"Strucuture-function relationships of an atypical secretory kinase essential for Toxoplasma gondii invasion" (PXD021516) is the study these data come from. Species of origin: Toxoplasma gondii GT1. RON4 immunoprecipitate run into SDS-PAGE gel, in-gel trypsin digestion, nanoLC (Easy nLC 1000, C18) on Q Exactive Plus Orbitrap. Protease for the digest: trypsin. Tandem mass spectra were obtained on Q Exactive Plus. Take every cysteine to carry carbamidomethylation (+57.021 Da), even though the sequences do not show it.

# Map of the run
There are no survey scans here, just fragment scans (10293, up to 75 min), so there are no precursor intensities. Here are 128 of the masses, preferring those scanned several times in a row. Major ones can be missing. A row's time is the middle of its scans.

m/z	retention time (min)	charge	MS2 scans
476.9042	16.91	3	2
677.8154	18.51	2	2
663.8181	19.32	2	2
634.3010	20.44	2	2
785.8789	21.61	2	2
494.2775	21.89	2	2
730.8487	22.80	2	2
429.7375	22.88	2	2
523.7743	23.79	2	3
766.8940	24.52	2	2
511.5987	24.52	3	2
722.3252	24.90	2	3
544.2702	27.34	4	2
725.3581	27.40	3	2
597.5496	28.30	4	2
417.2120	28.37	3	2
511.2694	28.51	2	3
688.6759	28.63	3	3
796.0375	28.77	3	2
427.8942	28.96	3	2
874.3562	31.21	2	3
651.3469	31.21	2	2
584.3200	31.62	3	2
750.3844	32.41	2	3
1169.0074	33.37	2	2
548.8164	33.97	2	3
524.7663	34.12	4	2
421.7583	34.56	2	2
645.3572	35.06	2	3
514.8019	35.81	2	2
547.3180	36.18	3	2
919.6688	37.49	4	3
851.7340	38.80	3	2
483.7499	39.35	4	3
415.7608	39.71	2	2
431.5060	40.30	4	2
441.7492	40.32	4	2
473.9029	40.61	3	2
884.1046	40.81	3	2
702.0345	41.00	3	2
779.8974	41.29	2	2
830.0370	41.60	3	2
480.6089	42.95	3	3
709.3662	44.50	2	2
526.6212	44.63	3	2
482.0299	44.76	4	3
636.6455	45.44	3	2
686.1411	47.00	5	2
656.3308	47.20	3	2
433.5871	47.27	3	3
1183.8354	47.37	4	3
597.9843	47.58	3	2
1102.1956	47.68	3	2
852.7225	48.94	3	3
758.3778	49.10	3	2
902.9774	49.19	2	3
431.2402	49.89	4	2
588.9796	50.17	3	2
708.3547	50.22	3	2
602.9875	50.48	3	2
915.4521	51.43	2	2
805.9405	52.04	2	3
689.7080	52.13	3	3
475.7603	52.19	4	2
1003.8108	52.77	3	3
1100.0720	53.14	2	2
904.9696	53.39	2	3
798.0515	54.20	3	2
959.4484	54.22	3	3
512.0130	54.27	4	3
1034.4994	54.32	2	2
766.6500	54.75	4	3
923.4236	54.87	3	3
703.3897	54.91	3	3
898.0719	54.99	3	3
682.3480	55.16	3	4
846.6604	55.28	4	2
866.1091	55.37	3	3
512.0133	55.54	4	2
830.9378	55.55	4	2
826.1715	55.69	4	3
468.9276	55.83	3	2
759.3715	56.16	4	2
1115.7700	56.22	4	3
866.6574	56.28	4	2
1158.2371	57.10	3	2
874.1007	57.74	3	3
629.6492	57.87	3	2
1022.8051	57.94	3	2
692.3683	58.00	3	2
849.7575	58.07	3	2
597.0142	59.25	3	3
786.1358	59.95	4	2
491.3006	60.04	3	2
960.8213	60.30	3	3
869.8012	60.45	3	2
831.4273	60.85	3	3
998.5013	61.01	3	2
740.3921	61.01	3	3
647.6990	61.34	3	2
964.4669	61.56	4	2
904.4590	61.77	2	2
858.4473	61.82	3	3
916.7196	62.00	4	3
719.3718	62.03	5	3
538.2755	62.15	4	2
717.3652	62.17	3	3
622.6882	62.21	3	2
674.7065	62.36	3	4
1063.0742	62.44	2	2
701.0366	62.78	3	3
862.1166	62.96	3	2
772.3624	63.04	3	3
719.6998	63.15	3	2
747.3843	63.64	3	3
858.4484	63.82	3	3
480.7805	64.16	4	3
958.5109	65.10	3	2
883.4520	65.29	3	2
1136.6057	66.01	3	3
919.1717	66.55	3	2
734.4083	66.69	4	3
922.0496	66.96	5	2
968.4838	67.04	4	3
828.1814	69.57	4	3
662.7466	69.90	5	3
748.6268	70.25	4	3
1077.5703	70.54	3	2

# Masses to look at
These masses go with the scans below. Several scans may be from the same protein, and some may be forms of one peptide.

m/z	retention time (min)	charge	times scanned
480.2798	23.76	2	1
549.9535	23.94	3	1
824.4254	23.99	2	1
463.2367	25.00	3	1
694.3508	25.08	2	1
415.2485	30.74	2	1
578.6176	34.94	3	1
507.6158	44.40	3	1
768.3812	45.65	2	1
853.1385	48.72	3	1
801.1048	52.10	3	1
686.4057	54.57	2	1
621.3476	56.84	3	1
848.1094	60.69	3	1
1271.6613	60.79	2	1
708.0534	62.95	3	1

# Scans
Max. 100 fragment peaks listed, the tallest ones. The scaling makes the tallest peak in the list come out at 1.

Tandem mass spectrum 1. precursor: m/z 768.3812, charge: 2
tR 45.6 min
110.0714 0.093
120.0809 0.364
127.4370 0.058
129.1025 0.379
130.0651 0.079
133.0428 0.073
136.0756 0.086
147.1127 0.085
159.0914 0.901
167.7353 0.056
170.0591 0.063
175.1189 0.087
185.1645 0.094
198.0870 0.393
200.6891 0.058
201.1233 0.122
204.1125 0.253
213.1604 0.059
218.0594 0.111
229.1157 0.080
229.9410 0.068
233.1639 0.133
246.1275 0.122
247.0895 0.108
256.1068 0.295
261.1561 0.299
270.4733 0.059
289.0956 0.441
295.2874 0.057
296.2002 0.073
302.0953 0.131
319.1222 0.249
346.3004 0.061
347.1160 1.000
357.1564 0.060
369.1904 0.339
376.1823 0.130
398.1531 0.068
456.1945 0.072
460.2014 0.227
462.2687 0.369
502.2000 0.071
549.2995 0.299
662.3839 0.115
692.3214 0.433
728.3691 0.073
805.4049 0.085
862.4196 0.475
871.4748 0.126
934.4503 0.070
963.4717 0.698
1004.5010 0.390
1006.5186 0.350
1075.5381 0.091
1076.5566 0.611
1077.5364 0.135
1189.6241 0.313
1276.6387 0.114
Interpretation: WCILTGISTQDGGK - high
Annotated peaks:
* 129.1025 = y1-H2O
* 133.0428 = imm. C(cam)
* 147.1127 = y1
* 159.0914 = imm. W
* 201.1233 = int IS
* 261.1561 = y3
* 319.1222 = a2
* 347.1160 = b2
* 376.1823 = y4
* 460.2014 = b3
* 692.3214 = y7
* 805.4049 = y8
* 862.4196 = y9
* 963.4717 = y10
* 1076.5566 = y11

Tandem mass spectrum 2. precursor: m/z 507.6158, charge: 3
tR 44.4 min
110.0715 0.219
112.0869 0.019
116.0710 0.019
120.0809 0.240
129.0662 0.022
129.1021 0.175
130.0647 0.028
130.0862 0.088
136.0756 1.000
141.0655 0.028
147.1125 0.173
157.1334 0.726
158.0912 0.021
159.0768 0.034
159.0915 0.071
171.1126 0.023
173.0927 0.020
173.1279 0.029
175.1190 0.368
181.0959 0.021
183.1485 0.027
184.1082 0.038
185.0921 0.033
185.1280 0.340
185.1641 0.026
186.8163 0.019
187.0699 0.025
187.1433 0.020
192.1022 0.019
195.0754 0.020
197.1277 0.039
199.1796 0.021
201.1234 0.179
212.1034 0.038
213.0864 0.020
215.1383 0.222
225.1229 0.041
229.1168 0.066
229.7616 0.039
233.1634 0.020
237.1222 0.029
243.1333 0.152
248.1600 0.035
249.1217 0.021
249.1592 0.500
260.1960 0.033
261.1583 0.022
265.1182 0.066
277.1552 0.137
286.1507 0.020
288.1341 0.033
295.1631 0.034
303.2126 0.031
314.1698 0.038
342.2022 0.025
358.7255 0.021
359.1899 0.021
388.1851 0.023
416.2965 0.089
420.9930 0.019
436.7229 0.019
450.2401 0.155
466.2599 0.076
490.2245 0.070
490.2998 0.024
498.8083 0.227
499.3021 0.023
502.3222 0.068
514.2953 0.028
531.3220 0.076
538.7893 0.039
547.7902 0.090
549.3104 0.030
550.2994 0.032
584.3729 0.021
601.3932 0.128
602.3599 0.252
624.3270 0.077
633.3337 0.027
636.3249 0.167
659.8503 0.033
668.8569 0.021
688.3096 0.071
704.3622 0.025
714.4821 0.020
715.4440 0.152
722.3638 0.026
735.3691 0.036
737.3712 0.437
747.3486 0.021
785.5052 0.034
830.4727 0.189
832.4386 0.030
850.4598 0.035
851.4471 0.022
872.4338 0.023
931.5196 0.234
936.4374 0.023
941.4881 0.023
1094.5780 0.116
Interpretation: ALELYTDIADIKR - high
Annotated peaks:
* 112.0869 = imm. R-NH3
* 136.0756 = imm. Y
* 157.1334 = a2
* 158.0912 = y1-NH3
* 159.0768 = int AD-CO
* 175.1190 = y1
* 185.1280 = b2
* 187.0699 = int AD
* 201.1234 = int DI-CO
* 215.1383 = int LE-CO
* 225.1229 = int LE-H2O
* 229.1168 = int DI
* 237.1222 = int YT-CO
* 243.1333 = int LE
* 249.1592 = int LY-CO
* 265.1182 = int YT
* 277.1552 = int LY
* 303.2126 = y2
* 314.1698 = b3
* 416.2965 = y3
* 466.2599 = y8++
* 514.2953 = y4-NH3
* 531.3220 = y4
* 538.7893 = y9-H2O++
* 547.7902 = y9++
* 602.3599 = y5
* 659.8503 = y11-H2O++
* 668.8569 = y11++
* 715.4440 = y6
* 830.4727 = y7
* 931.5196 = y8
* 1094.5780 = y9

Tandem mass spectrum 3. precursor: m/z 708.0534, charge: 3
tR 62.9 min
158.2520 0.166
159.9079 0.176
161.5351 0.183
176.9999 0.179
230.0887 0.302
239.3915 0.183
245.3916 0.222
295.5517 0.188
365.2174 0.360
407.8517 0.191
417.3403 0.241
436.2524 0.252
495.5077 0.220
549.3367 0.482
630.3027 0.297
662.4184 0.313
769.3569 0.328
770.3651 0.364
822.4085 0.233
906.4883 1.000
Interpretation: VLQTLTELGNFDEIIAFAK - fairly high
Annotated peaks:
* 365.2174 = y3
* 436.2524 = y4
* 549.3367 = y5
* 662.4184 = y6
* 906.4883 = y8

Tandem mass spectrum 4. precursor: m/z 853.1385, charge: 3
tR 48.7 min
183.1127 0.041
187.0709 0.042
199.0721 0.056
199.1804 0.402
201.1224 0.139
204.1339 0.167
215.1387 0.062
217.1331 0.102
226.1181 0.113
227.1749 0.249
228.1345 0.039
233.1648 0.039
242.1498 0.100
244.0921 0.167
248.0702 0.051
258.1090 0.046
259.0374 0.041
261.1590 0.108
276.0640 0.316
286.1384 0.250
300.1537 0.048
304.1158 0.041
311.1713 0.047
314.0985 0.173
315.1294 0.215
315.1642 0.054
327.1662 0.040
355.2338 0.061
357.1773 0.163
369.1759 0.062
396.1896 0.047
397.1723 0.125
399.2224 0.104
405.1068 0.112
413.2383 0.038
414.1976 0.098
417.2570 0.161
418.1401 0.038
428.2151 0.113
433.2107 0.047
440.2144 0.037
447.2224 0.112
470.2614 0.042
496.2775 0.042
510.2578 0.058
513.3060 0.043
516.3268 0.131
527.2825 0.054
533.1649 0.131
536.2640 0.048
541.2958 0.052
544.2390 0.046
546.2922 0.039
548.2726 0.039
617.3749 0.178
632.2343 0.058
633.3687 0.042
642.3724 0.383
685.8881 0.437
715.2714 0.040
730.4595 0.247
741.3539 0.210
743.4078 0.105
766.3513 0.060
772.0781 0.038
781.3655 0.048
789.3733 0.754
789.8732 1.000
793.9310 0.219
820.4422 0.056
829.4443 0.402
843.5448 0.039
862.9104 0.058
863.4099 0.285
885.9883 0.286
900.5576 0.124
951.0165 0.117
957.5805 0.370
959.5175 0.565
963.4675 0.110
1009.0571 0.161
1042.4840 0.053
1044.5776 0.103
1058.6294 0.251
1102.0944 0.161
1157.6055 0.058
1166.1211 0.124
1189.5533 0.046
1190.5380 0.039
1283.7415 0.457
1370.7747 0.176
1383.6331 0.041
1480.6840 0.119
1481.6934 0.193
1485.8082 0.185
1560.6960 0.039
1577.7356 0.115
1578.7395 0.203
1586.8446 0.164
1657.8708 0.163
Interpretation: ILQDAVFLATDSPQTGGILTVNKR - high
Annotated peaks:
* 183.1127 = int TV-H2O
* 187.0709 = int DA
* 199.1804 = a2
* 201.1224 = int TV
* 215.1387 = int LT
* 226.1181 = int PQ
* 227.1749 = b2
* 228.1345 = int GGI
* 233.1648 = int FL-CO
* 242.1498 = int LQ
* 244.0921 = int QD
* 261.1590 = int FL
* 286.1384 = int DAV
* 304.1158 = int TDS
* 315.1294 = int QDA
* 315.1642 = int TVN
* 327.1662 = int PQT
* 355.2338 = b3
* 357.1773 = int LQD
* 414.1976 = int QDAV
* 417.2570 = y3
* 428.2151 = int LQDA
* 433.2107 = int DAVF
* 470.2614 = b4
* 513.3060 = a5
* 516.3268 = y4
* 541.2958 = b5
* 617.3749 = y5
* 633.3687 = y12-H2O++
* 642.3724 = y12++
* 685.8881 = y13++
* 730.4595 = y6
* 743.4078 = y14++
* 793.9310 = y15++
* 820.4422 = y16-H2O++
* 829.4443 = y16++
* 843.5448 = y7
* 885.9883 = y17++
* 900.5576 = y8
* 951.0165 = y18-NH3++
* 957.5805 = y9
* 959.5175 = y18++
* 1009.0571 = y19++
* 1044.5776 = y20++
* 1058.6294 = y10
* 1102.0944 = y21++
* 1157.6055 = y22-NH3++
* 1166.1211 = y22++
* 1283.7415 = y12
* 1370.7747 = y13
* 1485.8082 = y14
* 1586.8446 = y15
* 1657.8708 = b16
Likely also present: DCEQVTVFPPGHFYLSTMNEGK, 3+, precursor 852.72. Ions: y2 204.1339, b2 276.0640, b3 405.1068, y4 447.2224, b4 533.1649, b5 632.2343, y9 1042.4840, y10 1189.5533, y12 1383.6331, y13 1480.6840, y14 1577.7356

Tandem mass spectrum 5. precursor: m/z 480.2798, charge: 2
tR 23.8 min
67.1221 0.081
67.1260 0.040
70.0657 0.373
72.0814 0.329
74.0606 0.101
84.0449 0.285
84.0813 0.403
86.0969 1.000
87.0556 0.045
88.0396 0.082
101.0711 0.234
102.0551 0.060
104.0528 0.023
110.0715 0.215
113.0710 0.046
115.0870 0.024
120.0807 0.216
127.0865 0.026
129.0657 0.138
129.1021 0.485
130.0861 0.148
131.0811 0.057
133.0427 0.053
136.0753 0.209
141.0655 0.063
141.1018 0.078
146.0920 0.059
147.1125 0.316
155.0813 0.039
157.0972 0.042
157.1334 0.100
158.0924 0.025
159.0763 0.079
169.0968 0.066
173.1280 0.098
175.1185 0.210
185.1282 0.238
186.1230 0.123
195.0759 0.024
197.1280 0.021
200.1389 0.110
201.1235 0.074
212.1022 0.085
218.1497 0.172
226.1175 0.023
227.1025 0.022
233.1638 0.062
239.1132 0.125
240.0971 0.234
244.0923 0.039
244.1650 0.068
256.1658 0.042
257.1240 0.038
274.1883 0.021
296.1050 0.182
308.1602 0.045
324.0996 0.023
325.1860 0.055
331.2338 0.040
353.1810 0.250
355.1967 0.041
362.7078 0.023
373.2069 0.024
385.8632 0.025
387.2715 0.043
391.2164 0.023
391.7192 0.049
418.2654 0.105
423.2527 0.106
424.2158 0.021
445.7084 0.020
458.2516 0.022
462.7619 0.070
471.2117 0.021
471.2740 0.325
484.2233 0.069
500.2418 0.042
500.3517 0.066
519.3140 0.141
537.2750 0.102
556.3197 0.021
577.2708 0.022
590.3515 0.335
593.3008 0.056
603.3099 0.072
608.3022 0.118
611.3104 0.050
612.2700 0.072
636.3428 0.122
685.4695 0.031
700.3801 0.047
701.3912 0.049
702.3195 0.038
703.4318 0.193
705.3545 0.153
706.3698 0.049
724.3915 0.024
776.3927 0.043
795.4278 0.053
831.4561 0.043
Interpretation: QQIATSLAK - high
Annotated peaks:
* 74.0606 = imm. T
* 84.0449 = imm. Q-NH3
* 84.0813 = imm. K-NH3
* 86.0969 = imm. L/I
* 101.0711 = a1
* 129.1021 = y1-H2O
* 130.0861 = y1-NH3
* 147.1125 = y1
* 200.1389 = y2-H2O
* 201.1235 = y2-NH3
* 218.1497 = y2
* 239.1132 = b2-H2O
* 240.0971 = b2-NH3
* 257.1240 = b2
* 331.2338 = y3
* 353.1810 = b3-NH3
* 373.2069 = int IATS
* 418.2654 = y4
* 424.2158 = b4-NH3
* 471.2740 = prec-H2O++
* 519.3140 = y5
* 590.3515 = y6
* 611.3104 = b6-H2O
* 703.4318 = y7
* 724.3915 = b7-H2O
* 795.4278 = b8-H2O

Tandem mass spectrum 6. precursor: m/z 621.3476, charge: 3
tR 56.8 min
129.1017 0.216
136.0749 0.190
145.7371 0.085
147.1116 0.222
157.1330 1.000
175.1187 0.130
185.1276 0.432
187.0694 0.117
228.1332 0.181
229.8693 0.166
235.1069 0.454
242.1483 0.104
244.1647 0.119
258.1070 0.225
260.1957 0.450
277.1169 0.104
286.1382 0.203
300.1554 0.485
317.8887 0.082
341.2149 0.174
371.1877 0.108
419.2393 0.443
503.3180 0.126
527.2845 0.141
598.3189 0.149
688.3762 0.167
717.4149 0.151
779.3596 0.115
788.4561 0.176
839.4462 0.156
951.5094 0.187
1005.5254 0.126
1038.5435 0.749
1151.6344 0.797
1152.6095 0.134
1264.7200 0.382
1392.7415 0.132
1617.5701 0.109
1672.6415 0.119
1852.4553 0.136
Interpretation: LADAVQIISYAVDKDLK - high
Annotated peaks:
* 129.1017 = y1-H2O
* 136.0749 = imm. Y
* 147.1116 = y1
* 157.1330 = a2
* 185.1276 = b2
* 187.0694 = int AD
* 228.1332 = int VQ
* 235.1069 = int YA
* 242.1483 = int QI
* 258.1070 = int ADA
* 260.1957 = y2
* 286.1382 = int DAV
* 300.1554 = b3
* 341.2149 = int VQI
* 371.1877 = b4
* 503.3180 = y4
* 598.3189 = b6
* 688.3762 = y12-NH3++
* 717.4149 = y6
* 788.4561 = y7
* 839.4462 = y15++
* 951.5094 = y8
* 1038.5435 = y9
* 1151.6344 = y10
* 1264.7200 = y11

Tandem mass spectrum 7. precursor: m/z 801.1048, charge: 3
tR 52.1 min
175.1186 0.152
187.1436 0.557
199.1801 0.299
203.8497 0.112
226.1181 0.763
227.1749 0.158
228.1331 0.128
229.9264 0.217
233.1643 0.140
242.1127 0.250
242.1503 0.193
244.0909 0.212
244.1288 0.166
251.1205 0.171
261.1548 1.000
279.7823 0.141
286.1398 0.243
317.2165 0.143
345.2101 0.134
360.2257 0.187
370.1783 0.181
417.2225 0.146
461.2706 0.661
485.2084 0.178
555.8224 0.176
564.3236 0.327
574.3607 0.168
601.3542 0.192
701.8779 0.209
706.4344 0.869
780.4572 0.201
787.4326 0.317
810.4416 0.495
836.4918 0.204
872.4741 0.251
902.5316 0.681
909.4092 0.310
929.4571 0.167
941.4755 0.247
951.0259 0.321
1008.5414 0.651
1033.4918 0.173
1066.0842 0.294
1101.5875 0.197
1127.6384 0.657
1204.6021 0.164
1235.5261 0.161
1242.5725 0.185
Against scan 4, this peptide measures about 156.10 Da lighter. Recurring here: that scan's b2. Shifted by that mass: scan 4's y3 to 261.1548 (y2 here), y4 to 360.2257 (y3 here), y5 to 461.2706 (y4 here), y10 to 902.5316 (y9 here), y12 to 1127.6384 (y11 here).
Interpretation: ILQDAVFLATDSPQTGGILTVNK - fairly high
Annotated peaks:
* 199.1801 = a2
* 227.1749 = b2
* 228.1331 = int GGI
* 244.1288 = y2-NH3
* 261.1548 = y2
* 286.1398 = int DAV
* 360.2257 = y3
* 461.2706 = y4
* 564.3236 = y11++
* 787.4326 = b7
* 902.5316 = y9
* 1127.6384 = y11

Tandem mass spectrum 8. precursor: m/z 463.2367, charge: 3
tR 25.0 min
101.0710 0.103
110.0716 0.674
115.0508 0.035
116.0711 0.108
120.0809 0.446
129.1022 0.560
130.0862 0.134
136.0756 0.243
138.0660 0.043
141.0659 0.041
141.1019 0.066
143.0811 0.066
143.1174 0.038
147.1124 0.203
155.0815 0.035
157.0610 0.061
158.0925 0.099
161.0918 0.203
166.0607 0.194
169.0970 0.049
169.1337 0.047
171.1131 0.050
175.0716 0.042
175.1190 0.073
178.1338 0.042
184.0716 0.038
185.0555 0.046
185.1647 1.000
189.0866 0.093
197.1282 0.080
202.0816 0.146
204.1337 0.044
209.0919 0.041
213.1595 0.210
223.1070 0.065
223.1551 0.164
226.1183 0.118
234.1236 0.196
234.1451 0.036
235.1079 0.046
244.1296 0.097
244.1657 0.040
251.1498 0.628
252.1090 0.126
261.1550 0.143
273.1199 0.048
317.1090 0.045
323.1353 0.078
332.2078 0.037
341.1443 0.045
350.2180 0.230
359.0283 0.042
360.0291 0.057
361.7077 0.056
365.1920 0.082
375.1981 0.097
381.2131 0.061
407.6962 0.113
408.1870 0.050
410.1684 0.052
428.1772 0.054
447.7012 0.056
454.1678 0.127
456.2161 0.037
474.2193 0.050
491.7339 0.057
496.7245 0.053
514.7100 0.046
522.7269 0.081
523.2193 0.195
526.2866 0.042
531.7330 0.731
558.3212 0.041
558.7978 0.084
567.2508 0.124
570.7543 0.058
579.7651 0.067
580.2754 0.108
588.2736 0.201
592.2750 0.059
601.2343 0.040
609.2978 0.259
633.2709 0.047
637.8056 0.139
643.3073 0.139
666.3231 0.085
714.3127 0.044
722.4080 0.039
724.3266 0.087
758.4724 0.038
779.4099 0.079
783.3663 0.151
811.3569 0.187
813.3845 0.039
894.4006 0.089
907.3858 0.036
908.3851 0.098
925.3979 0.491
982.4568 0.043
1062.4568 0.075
Interpretation: IVLHNSDFSNNK - high
Annotated peaks:
* 110.0716 = imm. H
* 120.0809 = imm. F
* 129.1022 = y1-H2O
* 130.0862 = y1-NH3
* 147.1124 = y1
* 184.0716 = int NS-H2O
* 185.1647 = a2
* 202.0816 = int NS
* 213.1595 = b2
* 223.1070 = y4-NH3++
* 223.1551 = int LH-CO
* 235.1079 = int FS
* 244.1296 = y2-NH3
* 251.1498 = int LH
* 252.1090 = int HN
* 261.1550 = y2
* 317.1090 = int NSD
* 350.2180 = int VLH
* 365.1920 = int LHN
* 375.1981 = y3
* 454.1678 = int HNSD
* 522.7269 = y9-H2O++
* 523.2193 = y9-NH3++
* 531.7330 = y9++
* 579.7651 = y10-NH3++
* 588.2736 = y10++
* 592.2750 = y5-NH3
* 609.2978 = y5
* 637.8056 = y11++
* 724.3266 = y6
* 779.4099 = b7
* 811.3569 = y7
* 907.3858 = y8-H2O
* 925.3979 = y8
* 1062.4568 = y9

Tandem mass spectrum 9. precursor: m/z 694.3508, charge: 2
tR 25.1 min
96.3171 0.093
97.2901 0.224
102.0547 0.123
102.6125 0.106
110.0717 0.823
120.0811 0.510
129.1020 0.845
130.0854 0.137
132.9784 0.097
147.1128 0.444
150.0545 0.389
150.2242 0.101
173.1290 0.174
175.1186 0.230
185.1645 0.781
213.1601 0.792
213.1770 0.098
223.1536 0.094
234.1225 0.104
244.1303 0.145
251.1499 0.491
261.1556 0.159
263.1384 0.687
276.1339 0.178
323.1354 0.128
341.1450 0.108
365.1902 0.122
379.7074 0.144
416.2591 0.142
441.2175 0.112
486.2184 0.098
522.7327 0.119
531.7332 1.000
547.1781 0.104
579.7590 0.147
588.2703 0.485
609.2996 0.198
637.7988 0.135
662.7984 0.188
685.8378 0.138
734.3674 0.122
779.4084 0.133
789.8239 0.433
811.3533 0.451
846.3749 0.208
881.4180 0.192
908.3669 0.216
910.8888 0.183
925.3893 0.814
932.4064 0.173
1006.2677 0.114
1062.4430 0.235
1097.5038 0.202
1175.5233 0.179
The same neutral mass as scan 8, at another charge and at about the same time. Shared peaks include that scan's y2, y5, y7, y8, y9, y9++, y10++ and y11++.
Interpretation: IVLHNSDFSNNK - high
Annotated peaks:
* 110.0717 = imm. H
* 120.0811 = imm. F
* 129.1020 = y1-H2O
* 130.0854 = y1-NH3
* 147.1128 = y1
* 185.1645 = a2
* 213.1601 = b2
* 223.1536 = int LH-CO
* 244.1303 = y2-NH3
* 251.1499 = int LH
* 261.1556 = y2
* 365.1902 = int LHN
* 522.7327 = y9-H2O++
* 531.7332 = y9++
* 579.7590 = y10-NH3++
* 588.2703 = y10++
* 609.2996 = y5
* 637.7988 = y11++
* 685.8378 = prec-NH3++
* 779.4084 = b7
* 811.3533 = y7
* 908.3669 = y8-NH3
* 925.3893 = y8
* 1062.4430 = y9
* 1175.5233 = y10

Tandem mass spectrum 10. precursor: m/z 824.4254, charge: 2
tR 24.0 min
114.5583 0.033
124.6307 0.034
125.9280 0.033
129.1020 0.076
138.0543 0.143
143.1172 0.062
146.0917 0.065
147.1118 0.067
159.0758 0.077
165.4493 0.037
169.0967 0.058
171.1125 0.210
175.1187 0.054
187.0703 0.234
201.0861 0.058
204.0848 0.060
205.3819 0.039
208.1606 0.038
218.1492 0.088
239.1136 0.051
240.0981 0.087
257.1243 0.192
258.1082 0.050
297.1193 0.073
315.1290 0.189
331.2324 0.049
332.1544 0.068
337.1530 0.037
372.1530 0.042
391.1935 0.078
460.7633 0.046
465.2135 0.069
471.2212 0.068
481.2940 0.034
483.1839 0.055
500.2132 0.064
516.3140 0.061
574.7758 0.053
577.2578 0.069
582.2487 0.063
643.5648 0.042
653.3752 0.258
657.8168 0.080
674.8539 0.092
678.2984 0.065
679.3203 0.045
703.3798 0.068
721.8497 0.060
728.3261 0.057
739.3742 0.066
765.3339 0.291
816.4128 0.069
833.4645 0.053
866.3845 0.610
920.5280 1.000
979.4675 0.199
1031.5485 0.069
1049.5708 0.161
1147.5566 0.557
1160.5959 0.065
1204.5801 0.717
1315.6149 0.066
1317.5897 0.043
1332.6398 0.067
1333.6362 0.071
Interpretation: VAEGNQEPAVHNALAK - high
Annotated peaks:
* 129.1020 = y1-H2O
* 143.1172 = a2
* 147.1118 = y1
* 171.1125 = b2
* 218.1492 = y2
* 240.0981 = int AEG-H2O
* 258.1082 = int AEG
* 331.2324 = y3
* 372.1530 = int NQE
* 460.7633 = y9++
* 471.2212 = b5
* 516.3140 = y5
* 582.2487 = b6-NH3
* 653.3752 = y6
* 674.8539 = y13++
* 728.3261 = b7
* 739.3742 = y14++
* 920.5280 = y9
* 1031.5485 = y10-H2O
* 1049.5708 = y10
* 1160.5959 = y11-NH3

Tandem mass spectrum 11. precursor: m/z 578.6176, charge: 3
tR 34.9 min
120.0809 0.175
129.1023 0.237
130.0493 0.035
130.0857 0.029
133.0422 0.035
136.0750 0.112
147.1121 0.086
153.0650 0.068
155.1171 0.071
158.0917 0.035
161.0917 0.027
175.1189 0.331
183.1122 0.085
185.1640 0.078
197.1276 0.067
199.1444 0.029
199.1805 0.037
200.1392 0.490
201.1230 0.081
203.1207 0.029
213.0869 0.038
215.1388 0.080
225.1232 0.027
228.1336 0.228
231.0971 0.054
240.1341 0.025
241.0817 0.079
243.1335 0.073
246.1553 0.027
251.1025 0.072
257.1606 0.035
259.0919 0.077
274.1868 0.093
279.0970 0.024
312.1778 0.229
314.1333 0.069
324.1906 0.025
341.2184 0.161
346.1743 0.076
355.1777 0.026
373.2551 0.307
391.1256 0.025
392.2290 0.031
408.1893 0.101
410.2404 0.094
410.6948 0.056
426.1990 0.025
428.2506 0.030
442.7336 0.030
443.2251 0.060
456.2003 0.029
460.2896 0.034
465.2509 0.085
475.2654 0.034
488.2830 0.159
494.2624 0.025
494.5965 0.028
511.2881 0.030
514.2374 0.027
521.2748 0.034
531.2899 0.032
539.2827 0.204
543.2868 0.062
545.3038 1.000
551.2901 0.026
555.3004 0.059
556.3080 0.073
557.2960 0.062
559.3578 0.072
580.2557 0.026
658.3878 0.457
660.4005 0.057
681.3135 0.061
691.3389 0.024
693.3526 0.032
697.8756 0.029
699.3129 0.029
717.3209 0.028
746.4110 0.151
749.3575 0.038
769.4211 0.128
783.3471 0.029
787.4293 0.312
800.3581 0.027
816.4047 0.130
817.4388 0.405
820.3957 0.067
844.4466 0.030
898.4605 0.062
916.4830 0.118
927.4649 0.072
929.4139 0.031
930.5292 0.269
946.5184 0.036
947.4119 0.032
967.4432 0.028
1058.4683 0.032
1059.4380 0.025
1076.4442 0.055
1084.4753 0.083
Interpretation: EGKLECTEELGDVVR - high
Annotated peaks:
* 133.0422 = imm. C(cam)
* 158.0917 = y1-NH3
* 175.1189 = y1
* 257.1606 = y2-NH3
* 274.1868 = y2
* 373.2551 = y3
* 391.1256 = int ECT
* 410.2404 = b4-H2O
* 428.2506 = b4
* 488.2830 = y4
* 539.2827 = b5-H2O
* 545.3038 = y5
* 557.2960 = b5
* 658.3878 = y6
* 699.3129 = b6-H2O
* 717.3209 = b6
* 769.4211 = y7-H2O
* 787.4293 = y7
* 800.3581 = b7-H2O
* 898.4605 = y8-H2O
* 947.4119 = b8
* 1059.4380 = b9-NH3

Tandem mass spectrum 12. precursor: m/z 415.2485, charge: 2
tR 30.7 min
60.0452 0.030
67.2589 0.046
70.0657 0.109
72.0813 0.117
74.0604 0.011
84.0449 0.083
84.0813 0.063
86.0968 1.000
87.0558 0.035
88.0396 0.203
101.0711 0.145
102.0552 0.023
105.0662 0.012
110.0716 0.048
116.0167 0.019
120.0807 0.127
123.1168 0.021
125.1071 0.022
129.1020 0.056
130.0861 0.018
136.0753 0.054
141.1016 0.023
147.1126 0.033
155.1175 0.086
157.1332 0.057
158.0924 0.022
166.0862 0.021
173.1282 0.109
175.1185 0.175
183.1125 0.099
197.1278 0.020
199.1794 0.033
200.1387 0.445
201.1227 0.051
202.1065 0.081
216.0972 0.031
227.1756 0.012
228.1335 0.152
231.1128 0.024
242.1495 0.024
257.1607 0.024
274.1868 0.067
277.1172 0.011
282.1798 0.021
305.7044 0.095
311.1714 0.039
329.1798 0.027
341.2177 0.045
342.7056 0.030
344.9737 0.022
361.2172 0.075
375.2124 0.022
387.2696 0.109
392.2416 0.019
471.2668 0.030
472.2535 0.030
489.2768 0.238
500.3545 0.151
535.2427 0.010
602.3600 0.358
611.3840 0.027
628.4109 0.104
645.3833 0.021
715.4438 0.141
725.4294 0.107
Interpretation: NLLQSVR - high
Annotated peaks:
* 60.0452 = imm. S
* 72.0813 = imm. V
* 84.0449 = imm. Q-NH3
* 86.0968 = imm. L/I
* 87.0558 = a1
* 101.0711 = imm. Q
* 158.0924 = y1-NH3
* 175.1185 = y1
* 199.1794 = int LL-CO
* 200.1387 = a2
* 216.0972 = int QS
* 227.1756 = int LL
* 228.1335 = b2
* 242.1495 = int LQ
* 257.1607 = y2-NH3
* 274.1868 = y2
* 311.1714 = int LQS-H2O
* 329.1798 = int LQS
* 341.2177 = b3
* 361.2172 = y3
* 471.2668 = y4-H2O
* 472.2535 = y4-NH3
* 489.2768 = y4
* 602.3600 = y5
* 715.4438 = y6

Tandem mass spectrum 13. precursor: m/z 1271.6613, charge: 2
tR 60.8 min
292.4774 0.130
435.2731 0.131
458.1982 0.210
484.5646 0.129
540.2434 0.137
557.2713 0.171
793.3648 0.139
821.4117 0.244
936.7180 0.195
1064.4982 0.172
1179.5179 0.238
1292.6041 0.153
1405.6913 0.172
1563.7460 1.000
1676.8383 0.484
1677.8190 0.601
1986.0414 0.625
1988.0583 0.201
Interpretation: VNSANAPLVIGTLIDQDAAEDFIR - fairly high
Annotated peaks:
* 435.2731 = y3
* 540.2434 = b6-NH3
* 557.2713 = b6
* 821.4117 = y7
* 1064.4982 = y9
* 1179.5179 = y10
* 1292.6041 = y11
* 1405.6913 = y12
* 1563.7460 = y14
* 1676.8383 = y15
* 1986.0414 = y18

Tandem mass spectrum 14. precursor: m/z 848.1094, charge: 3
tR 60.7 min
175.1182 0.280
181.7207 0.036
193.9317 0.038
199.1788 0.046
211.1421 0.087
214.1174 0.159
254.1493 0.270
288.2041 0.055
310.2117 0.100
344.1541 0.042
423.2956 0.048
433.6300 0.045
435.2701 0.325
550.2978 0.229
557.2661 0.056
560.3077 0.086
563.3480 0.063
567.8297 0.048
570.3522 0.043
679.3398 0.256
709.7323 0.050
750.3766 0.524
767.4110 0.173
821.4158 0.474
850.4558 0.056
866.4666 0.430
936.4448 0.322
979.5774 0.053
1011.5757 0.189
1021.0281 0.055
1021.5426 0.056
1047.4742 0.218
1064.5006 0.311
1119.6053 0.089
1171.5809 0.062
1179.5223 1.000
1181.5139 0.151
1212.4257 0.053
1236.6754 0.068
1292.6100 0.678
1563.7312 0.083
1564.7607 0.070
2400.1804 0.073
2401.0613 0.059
Same neutral mass as scan 13, in a different charge state and at about the same time. Recurring here: that scan's b6, y3, y7, y9, y10 and y11.
Interpretation: VNSANAPLVIGTLIDQDAAEDFIR - high
Annotated peaks:
* 175.1182 = y1
* 211.1421 = int PL
* 214.1174 = b2
* 288.2041 = y2
* 310.2117 = int PLV
* 344.1541 = int SANA
* 423.2956 = int PLVI
* 435.2701 = y3
* 550.2978 = y4
* 557.2661 = b6
* 679.3398 = y5
* 750.3766 = y6
* 767.4110 = b8
* 821.4158 = y7
* 866.4666 = b9
* 936.4448 = y8
* 1047.4742 = y9-NH3
* 1064.5006 = y9
* 1119.6053 = b12-H2O
* 1179.5223 = y10
* 1292.6100 = y11

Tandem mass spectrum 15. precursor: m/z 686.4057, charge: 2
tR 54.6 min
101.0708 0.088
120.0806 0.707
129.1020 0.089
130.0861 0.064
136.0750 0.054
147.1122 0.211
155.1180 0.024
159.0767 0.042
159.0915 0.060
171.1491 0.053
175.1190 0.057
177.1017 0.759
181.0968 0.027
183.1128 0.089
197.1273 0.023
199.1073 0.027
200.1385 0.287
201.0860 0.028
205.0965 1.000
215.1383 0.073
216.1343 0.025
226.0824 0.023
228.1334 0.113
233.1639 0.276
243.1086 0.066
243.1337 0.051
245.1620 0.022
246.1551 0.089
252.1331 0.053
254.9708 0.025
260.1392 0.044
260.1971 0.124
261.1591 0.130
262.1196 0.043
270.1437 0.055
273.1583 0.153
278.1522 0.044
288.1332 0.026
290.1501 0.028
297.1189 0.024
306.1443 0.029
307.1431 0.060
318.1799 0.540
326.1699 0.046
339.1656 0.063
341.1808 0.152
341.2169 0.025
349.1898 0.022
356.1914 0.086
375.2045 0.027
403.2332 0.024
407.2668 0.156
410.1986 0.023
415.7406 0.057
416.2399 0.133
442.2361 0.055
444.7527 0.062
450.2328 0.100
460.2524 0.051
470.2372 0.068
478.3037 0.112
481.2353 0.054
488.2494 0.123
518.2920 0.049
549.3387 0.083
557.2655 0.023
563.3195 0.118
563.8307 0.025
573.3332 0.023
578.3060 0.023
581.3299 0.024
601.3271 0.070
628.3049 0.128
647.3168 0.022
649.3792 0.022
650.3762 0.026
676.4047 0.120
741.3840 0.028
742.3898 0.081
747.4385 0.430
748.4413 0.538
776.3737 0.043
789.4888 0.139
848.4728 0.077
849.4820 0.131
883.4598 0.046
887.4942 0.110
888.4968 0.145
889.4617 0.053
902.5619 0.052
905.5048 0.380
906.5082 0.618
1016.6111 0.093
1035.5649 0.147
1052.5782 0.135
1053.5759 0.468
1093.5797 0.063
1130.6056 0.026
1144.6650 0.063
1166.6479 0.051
Interpretation: NLQNLLILTAMK - fairly high
Annotated peaks:
* 101.0708 = imm. Q
* 129.1020 = y1-H2O
* 130.0861 = y1-NH3
* 147.1122 = y1
* 200.1385 = a2
* 228.1334 = b2
* 260.1392 = y2-H2O
* 278.1522 = y2
* 339.1656 = b3-NH3
* 349.1898 = y3
* 356.1914 = b3
* 442.2361 = a4
* 450.2328 = y4
* 470.2372 = b4
* 563.3195 = y5
* 563.8307 = y10-H2O++
* 676.4047 = y6
* 789.4888 = y7
* 902.5619 = y8
* 1016.6111 = y9
* 1144.6650 = y10

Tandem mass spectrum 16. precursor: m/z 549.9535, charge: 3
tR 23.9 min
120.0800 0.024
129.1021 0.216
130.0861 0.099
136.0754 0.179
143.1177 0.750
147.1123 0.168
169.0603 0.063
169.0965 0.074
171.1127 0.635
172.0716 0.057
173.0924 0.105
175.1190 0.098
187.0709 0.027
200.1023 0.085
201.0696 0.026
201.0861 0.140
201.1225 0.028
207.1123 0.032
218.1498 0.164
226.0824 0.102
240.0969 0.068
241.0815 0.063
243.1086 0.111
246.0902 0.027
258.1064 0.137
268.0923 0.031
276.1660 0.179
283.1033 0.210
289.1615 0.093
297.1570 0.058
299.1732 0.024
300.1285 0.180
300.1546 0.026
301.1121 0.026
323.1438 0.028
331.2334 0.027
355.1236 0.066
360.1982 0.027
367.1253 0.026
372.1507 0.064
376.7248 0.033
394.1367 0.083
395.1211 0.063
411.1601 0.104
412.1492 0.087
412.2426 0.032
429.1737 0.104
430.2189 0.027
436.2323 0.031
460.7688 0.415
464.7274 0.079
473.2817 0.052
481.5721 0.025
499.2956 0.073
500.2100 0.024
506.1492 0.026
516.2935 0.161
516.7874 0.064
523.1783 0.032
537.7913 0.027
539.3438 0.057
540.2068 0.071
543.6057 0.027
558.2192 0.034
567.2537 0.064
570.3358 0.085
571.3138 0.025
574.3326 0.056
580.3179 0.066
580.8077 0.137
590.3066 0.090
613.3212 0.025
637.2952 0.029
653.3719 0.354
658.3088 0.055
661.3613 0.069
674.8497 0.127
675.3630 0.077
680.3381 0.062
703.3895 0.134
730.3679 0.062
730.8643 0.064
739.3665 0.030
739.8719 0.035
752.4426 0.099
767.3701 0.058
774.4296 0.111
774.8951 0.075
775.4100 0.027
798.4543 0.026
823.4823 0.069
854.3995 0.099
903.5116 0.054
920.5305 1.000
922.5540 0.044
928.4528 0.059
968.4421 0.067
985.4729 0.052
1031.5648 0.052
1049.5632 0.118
Same neutral mass as scan 10, in a different charge state and at about the same time. Shared peaks include scan 10's y2, y3, y6, y9, y9++, y10, y13++ and y14++.
Interpretation: VAEGNQEPAVHNALAK - high
Annotated peaks:
* 129.1021 = y1-H2O
* 130.0861 = y1-NH3
* 143.1177 = a2
* 147.1123 = y1
* 169.0603 = int EG-H2O
* 169.0965 = int PA
* 171.1127 = b2
* 172.0716 = int GN
* 173.0924 = int AE-CO
* 187.0709 = int EG
* 201.0861 = int AE
* 201.1225 = y2-NH3
* 218.1498 = y2
* 240.0969 = int QE-H2O
* 243.1086 = int NQ
* 258.1064 = int QE
* 283.1033 = int EGN-H2O
* 299.1732 = int NAL
* 300.1285 = int GNQ
* 300.1546 = b3
* 301.1121 = int EGN
* 323.1438 = int HNA
* 331.2334 = y3
* 372.1507 = int NQE
* 376.7248 = y7++
* 412.2426 = y8++
* 429.1737 = int EGNQ
* 436.2323 = int HNAL
* 460.7688 = y9++
* 580.3179 = y11-H2O++
* 580.8077 = y11-NH3++
* 590.3066 = int PAVHNA
* 653.3719 = y6
* 674.8497 = y13++
* 730.3679 = y14-H2O++
* 730.8643 = y14-NH3++
* 739.3665 = y14++
* 739.8719 = y14++ iso1
* 752.4426 = y7
* 774.8951 = y15++
* 823.4823 = y8
* 903.5116 = y9-NH3
* 920.5305 = y9
* 1031.5648 = y10-H2O
* 1049.5632 = y10

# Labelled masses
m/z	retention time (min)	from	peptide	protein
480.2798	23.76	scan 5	QQIATSLAK	Clathrin heavy chain (A0A125YSB0)
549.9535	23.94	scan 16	VAEGNQEPAVHNALAK	Clathrin heavy chain (A0A125YSB0)
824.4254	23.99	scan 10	VAEGNQEPAVHNALAK	Clathrin heavy chain (A0A125YSB0)
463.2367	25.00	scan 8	IVLHNSDFSNNK	Clathrin heavy chain (A0A125YSB0)
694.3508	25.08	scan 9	IVLHNSDFSNNK	Clathrin heavy chain (A0A125YSB0)
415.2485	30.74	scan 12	NLLQSVR	Clathrin heavy chain (A0A125YSB0)
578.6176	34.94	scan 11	EGKLECTEELGDVVR	Clathrin heavy chain (A0A125YSB0)
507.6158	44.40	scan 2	ALELYTDIADIKR	Clathrin heavy chain (A0A125YSB0)
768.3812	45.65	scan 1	WCILTGISTQDGGK	Clathrin heavy chain (A0A125YSB0)
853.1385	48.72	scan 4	ILQDAVFLATDSPQTGGILTVNKR	Clathrin heavy chain (A0A125YSB0)
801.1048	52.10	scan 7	ILQDAVFLATDSPQTGGILTVNK	Clathrin heavy chain (A0A125YSB0)
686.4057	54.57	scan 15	NLQNLLILTAMK	Clathrin heavy chain (A0A125YSB0)
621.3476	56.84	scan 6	LADAVQIISYAVDKDLK	Clathrin heavy chain (A0A125YSB0)
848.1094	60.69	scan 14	VNSANAPLVIGTLIDQDAAEDFIR	Clathrin heavy chain (A0A125YSB0)
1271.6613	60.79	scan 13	VNSANAPLVIGTLIDQDAAEDFIR	Clathrin heavy chain (A0A125YSB0)
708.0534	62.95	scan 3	VLQTLTELGNFDEIIAFAK	Clathrin heavy chain (A0A125YSB0)

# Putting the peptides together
- Scans 1, 2, 3, 4, 5, 6, 7, 8, 9, 10, 11, 12, 13, 14, 15 and 16: 13 peptides of Clathrin heavy chain (TGGT1_290950, A0A125YSB0). These scans cover residues 169-199, 324-347, 375-383, 484-498, 518-536, 656-668, 837-867, 896-911 and 1043-1066 of its 1731 residues.